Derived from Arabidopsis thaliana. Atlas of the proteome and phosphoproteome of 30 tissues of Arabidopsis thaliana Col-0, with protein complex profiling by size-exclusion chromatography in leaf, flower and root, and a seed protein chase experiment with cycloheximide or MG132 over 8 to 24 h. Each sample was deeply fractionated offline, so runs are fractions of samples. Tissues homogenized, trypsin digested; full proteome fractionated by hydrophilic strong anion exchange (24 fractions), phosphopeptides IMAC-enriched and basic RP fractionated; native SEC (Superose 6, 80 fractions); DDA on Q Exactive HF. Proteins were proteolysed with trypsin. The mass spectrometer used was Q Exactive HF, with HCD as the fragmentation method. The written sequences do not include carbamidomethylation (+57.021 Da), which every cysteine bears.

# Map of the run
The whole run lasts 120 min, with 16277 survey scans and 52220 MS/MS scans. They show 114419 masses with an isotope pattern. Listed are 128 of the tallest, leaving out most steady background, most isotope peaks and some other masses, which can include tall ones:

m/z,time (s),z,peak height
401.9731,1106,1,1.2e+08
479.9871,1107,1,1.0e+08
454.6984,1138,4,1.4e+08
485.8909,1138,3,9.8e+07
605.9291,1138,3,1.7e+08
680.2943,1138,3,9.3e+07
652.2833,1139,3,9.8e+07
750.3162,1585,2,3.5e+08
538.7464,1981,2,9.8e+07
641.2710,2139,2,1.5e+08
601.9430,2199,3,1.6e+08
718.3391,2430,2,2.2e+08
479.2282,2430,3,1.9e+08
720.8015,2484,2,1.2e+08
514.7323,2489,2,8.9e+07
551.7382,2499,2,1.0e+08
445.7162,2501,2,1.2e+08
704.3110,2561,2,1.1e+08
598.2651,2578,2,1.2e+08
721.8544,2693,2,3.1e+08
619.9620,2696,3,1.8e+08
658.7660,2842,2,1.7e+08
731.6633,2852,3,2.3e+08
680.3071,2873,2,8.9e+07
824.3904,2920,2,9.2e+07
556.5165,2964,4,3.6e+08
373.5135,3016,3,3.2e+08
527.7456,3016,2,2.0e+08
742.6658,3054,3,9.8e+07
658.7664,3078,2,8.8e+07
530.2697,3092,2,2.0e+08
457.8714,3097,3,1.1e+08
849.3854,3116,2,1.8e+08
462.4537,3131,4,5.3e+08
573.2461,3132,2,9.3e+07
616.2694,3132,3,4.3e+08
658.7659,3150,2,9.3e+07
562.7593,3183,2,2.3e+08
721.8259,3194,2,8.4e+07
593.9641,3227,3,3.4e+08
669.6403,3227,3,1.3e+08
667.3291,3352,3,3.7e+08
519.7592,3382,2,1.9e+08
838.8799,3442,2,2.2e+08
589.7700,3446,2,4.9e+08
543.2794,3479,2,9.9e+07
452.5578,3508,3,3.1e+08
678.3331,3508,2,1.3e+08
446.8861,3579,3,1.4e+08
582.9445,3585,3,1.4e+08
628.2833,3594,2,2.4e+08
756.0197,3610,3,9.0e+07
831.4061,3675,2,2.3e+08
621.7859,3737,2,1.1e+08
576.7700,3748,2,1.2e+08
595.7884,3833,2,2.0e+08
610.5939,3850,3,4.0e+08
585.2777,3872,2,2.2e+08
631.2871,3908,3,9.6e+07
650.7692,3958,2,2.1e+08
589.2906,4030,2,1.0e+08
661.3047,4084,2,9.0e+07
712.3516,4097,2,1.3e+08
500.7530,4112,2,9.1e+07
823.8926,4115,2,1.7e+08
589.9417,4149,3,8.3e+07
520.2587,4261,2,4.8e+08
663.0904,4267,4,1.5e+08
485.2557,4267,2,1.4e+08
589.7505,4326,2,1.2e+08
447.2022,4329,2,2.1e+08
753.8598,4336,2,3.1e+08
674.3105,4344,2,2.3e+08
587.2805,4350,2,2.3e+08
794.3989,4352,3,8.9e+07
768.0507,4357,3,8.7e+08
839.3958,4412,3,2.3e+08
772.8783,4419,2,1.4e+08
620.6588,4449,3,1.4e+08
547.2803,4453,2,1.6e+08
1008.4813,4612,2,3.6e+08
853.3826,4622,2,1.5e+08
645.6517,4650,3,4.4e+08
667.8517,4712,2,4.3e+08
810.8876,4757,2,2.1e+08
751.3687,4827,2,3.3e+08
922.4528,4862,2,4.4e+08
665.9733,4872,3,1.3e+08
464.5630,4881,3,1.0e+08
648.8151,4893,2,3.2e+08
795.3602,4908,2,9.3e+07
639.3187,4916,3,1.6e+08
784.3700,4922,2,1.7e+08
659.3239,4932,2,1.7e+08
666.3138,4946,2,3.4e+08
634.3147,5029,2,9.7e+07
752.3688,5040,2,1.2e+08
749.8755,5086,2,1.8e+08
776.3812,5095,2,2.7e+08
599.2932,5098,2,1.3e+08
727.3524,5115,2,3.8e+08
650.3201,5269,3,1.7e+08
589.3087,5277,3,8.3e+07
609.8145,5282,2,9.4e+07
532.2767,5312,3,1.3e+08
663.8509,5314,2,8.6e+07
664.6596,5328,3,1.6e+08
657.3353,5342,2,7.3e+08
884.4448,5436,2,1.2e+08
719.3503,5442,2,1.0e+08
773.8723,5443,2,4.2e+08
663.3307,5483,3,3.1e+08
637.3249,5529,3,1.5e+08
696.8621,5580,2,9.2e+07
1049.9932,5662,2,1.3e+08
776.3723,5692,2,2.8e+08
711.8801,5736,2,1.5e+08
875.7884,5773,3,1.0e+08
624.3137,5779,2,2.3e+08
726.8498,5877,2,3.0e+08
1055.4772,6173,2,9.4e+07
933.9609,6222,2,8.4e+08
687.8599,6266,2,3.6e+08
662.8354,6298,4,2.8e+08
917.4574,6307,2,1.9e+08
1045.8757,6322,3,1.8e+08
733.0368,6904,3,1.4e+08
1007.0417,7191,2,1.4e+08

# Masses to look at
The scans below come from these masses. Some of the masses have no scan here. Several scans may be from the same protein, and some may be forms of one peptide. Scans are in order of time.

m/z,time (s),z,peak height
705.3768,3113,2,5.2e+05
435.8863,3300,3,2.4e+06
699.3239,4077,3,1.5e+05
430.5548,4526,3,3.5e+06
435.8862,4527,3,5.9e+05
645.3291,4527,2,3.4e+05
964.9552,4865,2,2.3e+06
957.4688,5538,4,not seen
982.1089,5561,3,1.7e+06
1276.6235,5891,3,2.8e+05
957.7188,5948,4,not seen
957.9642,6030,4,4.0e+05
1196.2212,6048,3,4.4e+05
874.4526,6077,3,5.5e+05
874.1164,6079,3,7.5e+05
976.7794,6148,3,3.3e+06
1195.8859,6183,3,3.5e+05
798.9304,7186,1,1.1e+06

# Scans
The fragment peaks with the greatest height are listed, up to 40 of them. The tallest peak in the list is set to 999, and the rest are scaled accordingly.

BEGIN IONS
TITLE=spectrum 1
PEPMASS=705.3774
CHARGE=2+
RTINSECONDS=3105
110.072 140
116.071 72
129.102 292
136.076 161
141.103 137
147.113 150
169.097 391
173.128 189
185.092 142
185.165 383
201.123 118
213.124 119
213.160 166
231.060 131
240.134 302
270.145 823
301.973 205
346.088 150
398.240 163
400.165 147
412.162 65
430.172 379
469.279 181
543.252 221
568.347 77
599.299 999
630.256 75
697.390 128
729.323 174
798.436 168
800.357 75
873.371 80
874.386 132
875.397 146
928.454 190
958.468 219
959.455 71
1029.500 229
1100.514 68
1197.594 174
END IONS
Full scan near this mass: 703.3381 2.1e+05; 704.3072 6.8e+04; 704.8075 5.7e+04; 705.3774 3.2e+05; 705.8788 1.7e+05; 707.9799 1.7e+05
Sequences that fit:
  LVPAACTEVAKPGP (prob. 0.99)
From: Exopolygalacturonase clone GBGA483 (At3g07850, P49063)
Ion assignments:
y(1) 116.07
int. PA-CO 141.10
int. PA 169.10
a(2) 185.17
b(2) 213.16
int. PAA 240.13
y(3) 270.15
y(4) 398.24
int. PAAC 400.17
y(5) 469.28
y(6) 568.35
y(12)²⁺ 599.30
int. PAACTE 630.26
y(7) 697.39
y(8) 798.44
y(9) 958.47
y(10) 1029.50
y(12) 1197.59

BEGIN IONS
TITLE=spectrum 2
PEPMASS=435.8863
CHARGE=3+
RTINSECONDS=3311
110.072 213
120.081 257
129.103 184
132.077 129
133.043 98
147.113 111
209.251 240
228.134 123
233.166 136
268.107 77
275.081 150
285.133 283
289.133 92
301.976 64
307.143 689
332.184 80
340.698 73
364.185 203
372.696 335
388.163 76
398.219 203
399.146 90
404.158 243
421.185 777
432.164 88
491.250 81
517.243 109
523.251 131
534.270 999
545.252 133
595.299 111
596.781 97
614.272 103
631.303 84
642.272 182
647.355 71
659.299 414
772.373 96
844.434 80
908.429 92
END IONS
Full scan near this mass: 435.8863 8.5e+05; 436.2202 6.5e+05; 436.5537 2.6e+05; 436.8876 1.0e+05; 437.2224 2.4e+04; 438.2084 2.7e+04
Sequences that fit:
  LFHM[+15.9949]NILNCK (prob. 0.99)
From: Exopolygalacturonase clone GBGA483 (At3g07850, P49063)
Ion assignments:
immonium H 110.07
immonium F 120.08
y(1)-H2O 129.10
immonium C(cam) 133.04
y(1) 147.11
int. NI 228.13
a(2) 233.17
int. NC 275.08
int. FH 285.13
y(2)-H2O 289.13
y(2) 307.14
int. LNC 388.16
b(3) 398.22
int. HM[+15.9949]N 399.15
y(3)-NH3 404.16
y(3) 421.19
b(8)-H2O²⁺ 491.25
y(4)-NH3 517.24
y(8)²⁺ 523.25
y(4) 534.27
b(4) 545.25
b(5)-CH4SO 595.30
y(9)²⁺ 596.78
a(5) 631.30
b(5)-NH3 642.27
y(5) 647.36
b(5) 659.30
b(6) 772.37
y(7)-CH4SO 844.43
y(7) 908.43

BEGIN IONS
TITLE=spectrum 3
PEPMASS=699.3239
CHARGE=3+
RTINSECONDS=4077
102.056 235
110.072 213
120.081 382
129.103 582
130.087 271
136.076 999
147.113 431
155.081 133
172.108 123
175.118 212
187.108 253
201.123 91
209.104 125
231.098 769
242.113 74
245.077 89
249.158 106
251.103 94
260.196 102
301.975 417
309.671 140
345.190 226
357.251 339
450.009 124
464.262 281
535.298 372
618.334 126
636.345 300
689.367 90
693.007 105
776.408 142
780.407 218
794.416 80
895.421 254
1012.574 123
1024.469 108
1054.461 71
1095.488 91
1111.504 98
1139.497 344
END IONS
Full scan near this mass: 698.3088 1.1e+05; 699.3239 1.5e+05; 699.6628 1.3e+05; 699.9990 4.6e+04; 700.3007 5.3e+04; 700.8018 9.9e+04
Sequences that fit:
  HAIAAATASYDEDEM[+15.9949]FPLK (prob. 0.99)
From: Uncharacterized protein T4M14.9 (T4M14.9, Q94HW0)
Ion assignments:
immonium E 102.06
immonium H 110.07
immonium F 120.08
y(1)-H2O 129.10
y(1)-NH3 130.09
immonium Y 136.08
y(1) 147.11
b(2) 209.10
int. DE 245.08
int. SY 251.10
y(2) 260.20
b(7)-H2O²⁺ 309.67
b(8)-H2O²⁺ 345.19
y(3) 357.25
b(5) 464.26
b(6) 535.30
b(7)-H2O 618.33
b(7) 636.35
b(8)-H2O 689.37
b(9)-H2O 776.41
b(9) 794.42
y(7) 895.42
y(8) 1024.47
y(9) 1139.50

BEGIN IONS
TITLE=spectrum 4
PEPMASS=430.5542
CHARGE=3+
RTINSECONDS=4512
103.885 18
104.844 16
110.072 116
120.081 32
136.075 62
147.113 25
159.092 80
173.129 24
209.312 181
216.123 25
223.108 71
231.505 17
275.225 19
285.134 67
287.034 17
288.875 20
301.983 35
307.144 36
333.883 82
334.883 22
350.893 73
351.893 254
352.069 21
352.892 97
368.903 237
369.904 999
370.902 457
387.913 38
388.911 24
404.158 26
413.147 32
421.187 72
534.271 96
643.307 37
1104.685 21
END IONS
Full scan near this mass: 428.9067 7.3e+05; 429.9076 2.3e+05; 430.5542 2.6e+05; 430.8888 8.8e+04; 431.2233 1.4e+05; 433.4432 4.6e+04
Compared with scan 2, this peptide measures about 16.00 Da lighter. The peaks in common include scan 2's y(1), y(2), y(3) and y(4). Shifted by that mass: that scan's b(5) to 643.31.
Sequences that fit:
  LFHMNILNCK (prob. 0.90)
From: Exopolygalacturonase clone GBGA483 (At3g07850, P49063)
Ion assignments:
immonium H 110.07
immonium F 120.08
y(1) 147.11
y(2) 307.14
y(3)-NH3 404.16
y(3) 421.19
y(4) 534.27
b(5) 643.31

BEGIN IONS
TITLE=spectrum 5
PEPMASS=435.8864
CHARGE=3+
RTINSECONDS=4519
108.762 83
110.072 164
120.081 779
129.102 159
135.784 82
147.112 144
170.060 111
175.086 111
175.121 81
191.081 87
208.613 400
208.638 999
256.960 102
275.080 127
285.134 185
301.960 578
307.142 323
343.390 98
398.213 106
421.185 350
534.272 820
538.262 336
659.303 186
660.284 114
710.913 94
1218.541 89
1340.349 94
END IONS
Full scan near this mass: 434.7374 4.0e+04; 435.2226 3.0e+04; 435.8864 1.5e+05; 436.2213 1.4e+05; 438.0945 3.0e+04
Same precursor as scan 2, but 20 min later. Shared peaks include scan 2's b(3), b(5), y(1), y(2), y(3) and y(4).
Sequences that fit:
  LFHM[+15.9949]NILNCK (prob. 0.99)
From: Exopolygalacturonase clone GBGA483 (At3g07850, P49063)
Ion assignments:
immonium H 110.07
immonium F 120.08
y(1)-H2O 129.10
y(1) 147.11
int. NC 275.08
int. FH 285.13
y(2) 307.14
b(3) 398.21
y(3) 421.19
y(4) 534.27
b(5) 659.30

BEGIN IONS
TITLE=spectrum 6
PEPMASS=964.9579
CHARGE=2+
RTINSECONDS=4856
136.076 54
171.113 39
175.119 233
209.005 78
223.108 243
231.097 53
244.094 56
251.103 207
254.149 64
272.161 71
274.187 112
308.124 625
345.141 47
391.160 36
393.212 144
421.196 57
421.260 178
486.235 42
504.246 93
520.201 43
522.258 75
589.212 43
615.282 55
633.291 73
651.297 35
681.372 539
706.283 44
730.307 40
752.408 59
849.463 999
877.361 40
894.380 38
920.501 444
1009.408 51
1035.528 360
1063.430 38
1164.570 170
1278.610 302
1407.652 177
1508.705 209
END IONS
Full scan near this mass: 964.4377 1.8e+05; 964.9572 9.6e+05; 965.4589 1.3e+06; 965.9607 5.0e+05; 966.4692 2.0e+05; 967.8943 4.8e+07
Sequences that fit:
  SYGLTENEDAPAPYFVR (prob. 0.99)
From: Uncharacterized protein T4M14.9 (T4M14.9, Q94HW0)
Ion assignments:
immonium Y 136.08
int. GL 171.11
y(1) 175.12
a(2) 223.11
int. TE 231.10
int. EN 244.09
b(2) 251.10
int. GLT-H2O 254.15
int. GLT 272.16
y(2) 274.19
b(3) 308.12
int. TEN 345.14
y(3) 421.26
b(5)-H2O 504.25
b(5) 522.26
b(6)-H2O 633.29
b(6) 651.30
y(5) 681.37
y(6) 752.41
y(7) 849.46
b(8)-NH3 877.36
b(8) 894.38
y(8) 920.50
b(9) 1009.41
y(9) 1035.53
b(10)-NH3 1063.43
y(10) 1164.57
y(11) 1278.61
y(12) 1407.65
y(13) 1508.71

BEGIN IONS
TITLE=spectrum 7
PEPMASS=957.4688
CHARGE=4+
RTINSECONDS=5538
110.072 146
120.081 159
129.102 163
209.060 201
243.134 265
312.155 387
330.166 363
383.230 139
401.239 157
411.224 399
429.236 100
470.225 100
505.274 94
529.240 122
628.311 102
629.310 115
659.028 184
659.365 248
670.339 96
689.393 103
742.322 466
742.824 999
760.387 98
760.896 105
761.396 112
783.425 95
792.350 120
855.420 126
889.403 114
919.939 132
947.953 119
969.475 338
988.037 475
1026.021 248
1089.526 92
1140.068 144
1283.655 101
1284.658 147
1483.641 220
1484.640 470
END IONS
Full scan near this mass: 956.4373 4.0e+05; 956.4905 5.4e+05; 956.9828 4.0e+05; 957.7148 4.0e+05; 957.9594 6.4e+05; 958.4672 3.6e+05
Sequences that fit:
  IKTGDDCVSIGDGTENLIVENVECGPGHGISIGSLGR selected as M+1 (prob. 0.45)
  IKTGDDCVSIGDGTEN[+0.9840]LIVENVECGPGHGISIGSLGR (prob. 0.10)
  something else (prob. 0.45)
The extra dalton could be deamidation or an isotope peak.
From: Exopolygalacturonase clone GBGA483 (At3g07850, P49063), if the peptide is right
Ion assignments (best match):
immonium H 110.07
b(4)-NH3 383.23
y(7) 689.39
y(17)²⁺ 855.42
b(8) 889.40
y(18)²⁺ 919.94
y(19)²⁺ 969.48
y(20)²⁺ 1026.02
b(10) 1089.53

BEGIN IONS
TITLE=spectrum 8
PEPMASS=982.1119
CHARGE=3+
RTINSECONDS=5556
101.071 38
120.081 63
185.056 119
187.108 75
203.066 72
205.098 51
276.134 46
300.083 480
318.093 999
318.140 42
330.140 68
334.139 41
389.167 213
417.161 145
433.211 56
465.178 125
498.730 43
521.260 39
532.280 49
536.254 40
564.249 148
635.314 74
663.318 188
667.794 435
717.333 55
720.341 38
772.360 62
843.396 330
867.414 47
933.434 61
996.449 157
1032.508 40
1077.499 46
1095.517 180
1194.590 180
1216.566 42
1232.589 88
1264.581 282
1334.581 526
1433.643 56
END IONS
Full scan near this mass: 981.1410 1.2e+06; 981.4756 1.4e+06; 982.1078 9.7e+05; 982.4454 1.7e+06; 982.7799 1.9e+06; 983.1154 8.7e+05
Sequences that fit:
  DSDVPGYM[+15.9949]VVGFEVVPCSFAHNGESTK (prob. 0.90)
From: Transmembrane 9 superfamily member 11 (TMN11, Q9FYQ8)
Ion assignments:
immonium F 120.08
b(2)-H2O 185.06
b(2) 203.07
int. GF 205.10
b(3)-H2O 300.08
b(3) 318.09
int. GFE 334.14
a(4) 389.17
b(4) 417.16
int. VGFE 433.21
int. PGYM[+15.9949] 465.18
y(5) 521.26
int. PGYM[+15.9949]V 564.25
int. PGYM[+15.9949]VV 663.32
y(12)²⁺ 667.79
y(13)²⁺ 717.33
y(7) 772.36
y(8) 843.40
y(17)²⁺ 933.43
y(19)²⁺ 1032.51
y(10) 1077.50
y(23)-CH4SO²⁺ 1232.59
y(23)²⁺ 1264.58
y(12) 1334.58
y(13) 1433.64

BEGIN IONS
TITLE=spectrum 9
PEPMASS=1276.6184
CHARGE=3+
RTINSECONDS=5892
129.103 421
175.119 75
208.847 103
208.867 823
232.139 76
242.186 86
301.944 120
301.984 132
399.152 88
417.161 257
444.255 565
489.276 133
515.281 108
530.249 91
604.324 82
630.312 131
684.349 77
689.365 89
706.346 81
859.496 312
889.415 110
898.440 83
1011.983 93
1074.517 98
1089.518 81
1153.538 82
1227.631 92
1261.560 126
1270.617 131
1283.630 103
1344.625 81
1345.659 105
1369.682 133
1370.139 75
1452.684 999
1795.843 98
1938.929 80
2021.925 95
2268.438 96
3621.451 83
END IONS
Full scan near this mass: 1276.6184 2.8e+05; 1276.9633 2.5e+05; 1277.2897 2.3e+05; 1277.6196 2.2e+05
Sequences that fit:
  IKTGDDCVSIGDGTENLIVEN[+0.9840]VECGPGHGISIGSLGR selected as M+1 (prob. 0.75)
  IKTGDDCVSIGDGTEN[+0.9840]LIVENVECGPGHGISIGSLGR selected as M+1 (prob. 0.10)
  something else (prob. 0.15)
From: Exopolygalacturonase clone GBGA483 (At3g07850, P49063)
Ion assignments (best match):
y(1) 175.12
y(2) 232.14
b(2) 242.19
y(5) 489.28
b(5) 515.28
y(13)²⁺ 604.32
b(6) 630.31
y(14)²⁺ 684.35
y(9) 859.50
b(8) 889.42
b(10) 1089.52
b(12) 1261.56
precursor-NH3³⁺ 1270.62
y(25)²⁺ 1283.63
y(19) 1938.93

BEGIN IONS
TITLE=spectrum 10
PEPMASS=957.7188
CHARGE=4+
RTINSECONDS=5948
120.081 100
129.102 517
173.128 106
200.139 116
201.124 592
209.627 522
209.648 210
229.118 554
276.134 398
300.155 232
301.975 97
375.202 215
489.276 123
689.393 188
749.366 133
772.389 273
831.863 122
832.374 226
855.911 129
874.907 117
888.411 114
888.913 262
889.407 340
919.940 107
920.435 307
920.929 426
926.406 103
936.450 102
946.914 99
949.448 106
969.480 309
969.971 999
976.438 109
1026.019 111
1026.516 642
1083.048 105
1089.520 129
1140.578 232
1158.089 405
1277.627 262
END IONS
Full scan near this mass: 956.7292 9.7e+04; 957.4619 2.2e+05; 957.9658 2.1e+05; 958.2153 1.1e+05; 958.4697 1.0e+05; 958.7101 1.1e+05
Sequences that fit:
  IKTGDDCVSIGDGTENLIVEN[+0.9840]VECGPGHGISIGSLGR selected as M+1 (prob. 0.80)
  IKTGDDCVSIGDGTENLIVENVECGPGHGISIGSLGR selected as M+2 (prob. 0.10)
The extra dalton could be deamidation or an isotope peak.
From: Exopolygalacturonase clone GBGA483 (At3g07850, P49063)
Ion assignments (best match):
y(5) 489.28
y(7) 689.39
b(16)²⁺ 831.86
y(17)²⁺ 855.91
b(17)²⁺ 888.41
b(17)²⁺+i 888.91
b(8) 889.41
y(18)²⁺ 920.44
y(18)²⁺+i 920.93
b(18)-NH3²⁺ 936.45
y(19)²⁺ 969.97
b(9) 976.44
y(20)²⁺ 1026.52
y(21)²⁺ 1083.05
b(10) 1089.52

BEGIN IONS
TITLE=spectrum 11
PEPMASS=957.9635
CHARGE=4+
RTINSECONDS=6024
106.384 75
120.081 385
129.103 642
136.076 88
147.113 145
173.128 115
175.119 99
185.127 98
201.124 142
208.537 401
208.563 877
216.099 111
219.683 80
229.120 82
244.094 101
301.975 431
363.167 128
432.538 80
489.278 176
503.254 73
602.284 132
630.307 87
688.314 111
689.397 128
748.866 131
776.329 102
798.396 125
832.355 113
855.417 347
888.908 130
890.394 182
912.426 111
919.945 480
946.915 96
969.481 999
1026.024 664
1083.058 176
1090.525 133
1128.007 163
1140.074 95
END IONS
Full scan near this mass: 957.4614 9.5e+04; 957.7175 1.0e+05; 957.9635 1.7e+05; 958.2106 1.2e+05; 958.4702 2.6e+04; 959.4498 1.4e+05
Sequences that fit:
  IKTGDDCVSIGDGTEN[+0.9840]LIVENVECGPGHGISIGSLGR selected as M+2 (prob. 0.90)
From: Exopolygalacturonase clone GBGA483 (At3g07850, P49063)
Ion assignments:
int. SI-CO 173.13
y(1) 175.12
int. SI 201.12
int. EN-CO 216.10
int. N[+0.9840]L 229.12
int. EN 244.09
y(5) 489.28
b(6) 630.31
y(7) 689.40
y(15)²⁺ 748.87
y(16)²⁺ 798.40
b(16)²⁺ 832.36
y(17)²⁺ 855.42
b(17)²⁺ 888.91
y(18)²⁺ 919.95
y(19)²⁺ 969.48
y(20)²⁺ 1026.02
y(22)²⁺ 1140.07

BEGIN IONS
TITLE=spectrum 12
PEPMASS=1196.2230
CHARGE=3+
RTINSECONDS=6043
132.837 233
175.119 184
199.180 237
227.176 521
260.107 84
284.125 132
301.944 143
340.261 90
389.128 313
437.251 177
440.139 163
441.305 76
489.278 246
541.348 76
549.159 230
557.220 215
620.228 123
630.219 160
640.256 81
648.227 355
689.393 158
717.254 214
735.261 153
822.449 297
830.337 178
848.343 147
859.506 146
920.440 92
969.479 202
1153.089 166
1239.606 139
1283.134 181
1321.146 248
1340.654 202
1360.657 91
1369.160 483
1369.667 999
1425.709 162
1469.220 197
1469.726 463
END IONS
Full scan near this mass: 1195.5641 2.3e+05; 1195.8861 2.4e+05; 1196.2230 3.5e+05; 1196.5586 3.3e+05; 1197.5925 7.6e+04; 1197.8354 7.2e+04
Sequences that fit:
  TGDDCVSIGDGTENLIVENVECGPGHGISIGSLGR selected as M+2 (prob. 0.90)
From: Exopolygalacturonase clone GBGA483 (At3g07850, P49063)
Ion assignments:
y(1) 175.12
int. LI-CO 199.18
int. LI 227.18
int. CV 260.11
b(4) 389.13
y(5) 489.28
b(5) 549.16
b(6)-H2O 630.22
b(6) 648.23
y(7) 689.39
b(7)-H2O 717.25
b(7) 735.26
b(8)-H2O 830.34
b(8) 848.34
y(9) 859.51
y(19)²⁺ 969.48
y(25)²⁺ 1283.13
y(26)²⁺ 1340.65
y(27)-NH3²⁺ 1360.66
y(27)²⁺ 1369.16
y(27)²⁺+i 1369.67
y(28)²⁺ 1425.71
y(29)²⁺ 1469.22
y(29)²⁺+i 1469.73

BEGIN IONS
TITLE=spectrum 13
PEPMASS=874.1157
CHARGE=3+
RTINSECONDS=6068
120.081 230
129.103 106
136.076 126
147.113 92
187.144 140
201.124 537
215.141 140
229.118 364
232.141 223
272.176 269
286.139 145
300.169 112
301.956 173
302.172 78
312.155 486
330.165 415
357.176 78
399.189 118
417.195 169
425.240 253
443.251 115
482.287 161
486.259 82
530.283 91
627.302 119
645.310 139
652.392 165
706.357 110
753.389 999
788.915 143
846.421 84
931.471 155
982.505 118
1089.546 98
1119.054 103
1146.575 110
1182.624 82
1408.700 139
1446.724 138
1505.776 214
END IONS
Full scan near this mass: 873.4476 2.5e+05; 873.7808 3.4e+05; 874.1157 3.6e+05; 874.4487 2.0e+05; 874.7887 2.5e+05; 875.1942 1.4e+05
Sequences that fit:
  N[+0.9840]ITLSDIGIDAPPESLNTDGIHIGR selected as M+1 (prob. 0.90)
From: Exopolygalacturonase clone GBGA483 (At3g07850, P49063)
Ion assignments:
int. IT-CO 187.14
a(2) 201.12
int. IT 215.14
b(2) 229.12
y(2) 232.14
int. DIG 286.14
a(3) 302.17
b(3)-H2O 312.16
b(3) 330.17
int. GIDA 357.18
b(4)-H2O 425.24
b(4) 443.25
y(4) 482.29
b(5) 530.28
b(6)-H2O 627.30
b(6) 645.31
y(6) 652.39
y(14)²⁺ 753.39
y(15)²⁺ 788.92
y(16)²⁺ 846.42
y(18)²⁺ 931.47
y(9) 982.51
y(11) 1182.62
y(14) 1505.78

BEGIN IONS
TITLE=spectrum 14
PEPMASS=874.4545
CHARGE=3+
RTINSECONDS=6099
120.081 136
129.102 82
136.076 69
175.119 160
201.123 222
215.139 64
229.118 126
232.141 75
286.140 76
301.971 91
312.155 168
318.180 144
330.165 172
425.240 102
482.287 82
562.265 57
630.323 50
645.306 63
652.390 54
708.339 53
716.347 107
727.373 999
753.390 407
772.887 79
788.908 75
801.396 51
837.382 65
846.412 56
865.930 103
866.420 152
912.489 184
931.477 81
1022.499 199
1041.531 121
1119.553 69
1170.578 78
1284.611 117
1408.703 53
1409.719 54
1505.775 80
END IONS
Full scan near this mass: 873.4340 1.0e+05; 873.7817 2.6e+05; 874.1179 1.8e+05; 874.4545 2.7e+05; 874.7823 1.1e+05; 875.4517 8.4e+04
Sequences that fit:
  N[+0.9840]ITLSDIGIDAPPESLNTDGIHIGR selected as M+2 (prob. 0.90)
From: Exopolygalacturonase clone GBGA483 (At3g07850, P49063)
Ion assignments:
y(1) 175.12
a(2) 201.12
int. IT 215.14
b(2) 229.12
y(2) 232.14
int. DIG 286.14
b(3)-H2O 312.16
y(6)-NH3²⁺ 318.18
b(3) 330.17
b(4)-H2O 425.24
y(4) 482.29
b(6) 645.31
y(6) 652.39
y(14)²⁺ 753.39
y(15)²⁺ 788.91
y(16)²⁺ 846.41
y(18)²⁺ 931.48
y(13) 1408.70
y(14) 1505.78

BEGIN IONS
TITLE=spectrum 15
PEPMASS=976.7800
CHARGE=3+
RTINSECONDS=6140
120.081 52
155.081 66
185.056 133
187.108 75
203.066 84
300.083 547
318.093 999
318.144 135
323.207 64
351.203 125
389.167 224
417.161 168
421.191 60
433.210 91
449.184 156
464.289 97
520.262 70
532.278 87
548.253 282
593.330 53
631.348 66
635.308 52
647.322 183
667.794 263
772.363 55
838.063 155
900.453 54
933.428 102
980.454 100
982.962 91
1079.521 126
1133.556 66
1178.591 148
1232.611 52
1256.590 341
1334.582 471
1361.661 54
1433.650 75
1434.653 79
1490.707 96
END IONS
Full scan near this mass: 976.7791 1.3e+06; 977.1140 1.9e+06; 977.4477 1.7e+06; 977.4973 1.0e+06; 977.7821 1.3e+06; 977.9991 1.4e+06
Against scan 8, this peptide measures about 16.00 Da lighter. The peaks in common include scan 8's b(2), b(3), b(4), y(7), y(12), y(12)²⁺, y(13) and y(17)²⁺. Moved by the same mass, divided by the ion's charge: that scan's y(23)²⁺ to 1256.59.
Sequences that fit:
  DSDVPGYMVVGFEVVPCSFAHNGESTK (prob. 0.90)
From: Transmembrane 9 superfamily member 11 (TMN11, Q9FYQ8)
Ion assignments:
immonium F 120.08
b(2)-H2O 185.06
b(2) 203.07
b(3)-H2O 300.08
b(3) 318.09
int. PGY 318.14
a(4) 389.17
b(4) 417.16
int. VGFE 433.21
int. PGYM 449.18
int. PGYMV 548.25
int. PGYMVV 647.32
y(12)²⁺ 667.79
y(7) 772.36
y(17)²⁺ 933.43
y(18)²⁺ 982.96
y(23)²⁺ 1256.59
y(12) 1334.58
y(13) 1433.65
y(13)+i 1434.65
Likely interfering peptide: PGPVIEEVNEEALMDAIK (2+), giving b(2) 155.08, b(4) 351.20, b(5) 464.29, b(6) 593.33, y(10) 1133.56, y(12) 1361.66, y(13) 1490.71

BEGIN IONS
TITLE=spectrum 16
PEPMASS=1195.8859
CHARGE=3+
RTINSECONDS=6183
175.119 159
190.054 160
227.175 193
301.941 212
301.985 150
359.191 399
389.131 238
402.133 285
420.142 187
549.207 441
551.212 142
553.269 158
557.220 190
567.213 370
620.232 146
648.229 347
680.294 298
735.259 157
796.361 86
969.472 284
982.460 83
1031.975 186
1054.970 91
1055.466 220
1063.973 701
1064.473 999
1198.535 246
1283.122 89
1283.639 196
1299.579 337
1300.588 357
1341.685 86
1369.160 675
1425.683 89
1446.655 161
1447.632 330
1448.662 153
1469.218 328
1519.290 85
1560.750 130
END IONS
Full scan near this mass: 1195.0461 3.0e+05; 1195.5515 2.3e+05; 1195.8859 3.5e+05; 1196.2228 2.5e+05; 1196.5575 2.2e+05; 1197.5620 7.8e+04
Sequences that fit:
  TGDDCVSIGDGTENLIVENVECGPGHGISIGSLGR selected as M+1 (prob. 0.60)
  something else (prob. 0.40)
From: Exopolygalacturonase clone GBGA483 (At3g07850, P49063), if the peptide is right
Ion assignments:
y(1) 175.12
b(4) 389.13
a(6) 620.23
b(6) 648.23
b(7) 735.26
y(19)²⁺ 969.47
y(25)²⁺ 1283.12
y(27)²⁺ 1369.16
y(28)²⁺ 1425.68
b(28)²⁺ 1448.66
y(29)²⁺ 1469.22

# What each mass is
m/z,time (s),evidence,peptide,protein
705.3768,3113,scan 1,LVPAACTEVAKPGP,At3g07850
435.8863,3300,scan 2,LFHM[+15.9949]NILNCK,At3g07850
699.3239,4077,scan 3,HAIAAATASYDEDEM[+15.9949]FPLK,T4M14.9
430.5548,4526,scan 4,LFHMNILNCK,At3g07850
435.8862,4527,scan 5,LFHM[+15.9949]NILNCK,At3g07850
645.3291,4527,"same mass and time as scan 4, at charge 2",LFHMNILNCK,At3g07850
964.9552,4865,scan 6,SYGLTENEDAPAPYFVR,T4M14.9
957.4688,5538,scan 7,IKTGDDCVSIGDGTENLIVENVECGPGHGISIGSLGR selected as M+1 (only a guess),"At3g07850, if the peptide is right"
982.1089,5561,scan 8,DSDVPGYM[+15.9949]VVGFEVVPCSFAHNGESTK,TMN11
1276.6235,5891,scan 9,IKTGDDCVSIGDGTENLIVEN[+0.9840]VECGPGHGISIGSLGR selected as M+1 (uncertain),At3g07850
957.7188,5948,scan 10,IKTGDDCVSIGDGTENLIVEN[+0.9840]VECGPGHGISIGSLGR selected as M+1 (uncertain),At3g07850
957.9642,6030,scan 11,IKTGDDCVSIGDGTEN[+0.9840]LIVENVECGPGHGISIGSLGR selected as M+2,At3g07850
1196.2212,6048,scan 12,TGDDCVSIGDGTENLIVENVECGPGHGISIGSLGR selected as M+2,At3g07850
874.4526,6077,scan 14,N[+0.9840]ITLSDIGIDAPPESLNTDGIHIGR selected as M+2,At3g07850
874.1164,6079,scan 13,N[+0.9840]ITLSDIGIDAPPESLNTDGIHIGR selected as M+1,At3g07850
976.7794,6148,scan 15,DSDVPGYMVVGFEVVPCSFAHNGESTK,TMN11
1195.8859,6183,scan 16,TGDDCVSIGDGTENLIVENVECGPGHGISIGSLGR selected as M+1 (uncertain),"At3g07850, if the peptide is right"
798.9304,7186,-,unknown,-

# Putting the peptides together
- Scans 1, 2, 4, 5, 9, 10, 11, 12, 13 and 14: 5 peptides of Exopolygalacturonase clone GBGA483 (At3g07850, P49063). These scans cover residues 212-246, 257-293 and 431-444 of its 444 residues. Scans 7 and 16 may belong here too.
- Scans 3 and 6: 2 peptides of Uncharacterized protein T4M14.9 (T4M14.9, Q94HW0). These scans cover residues 459-475 and 703-721 of its 749 residues.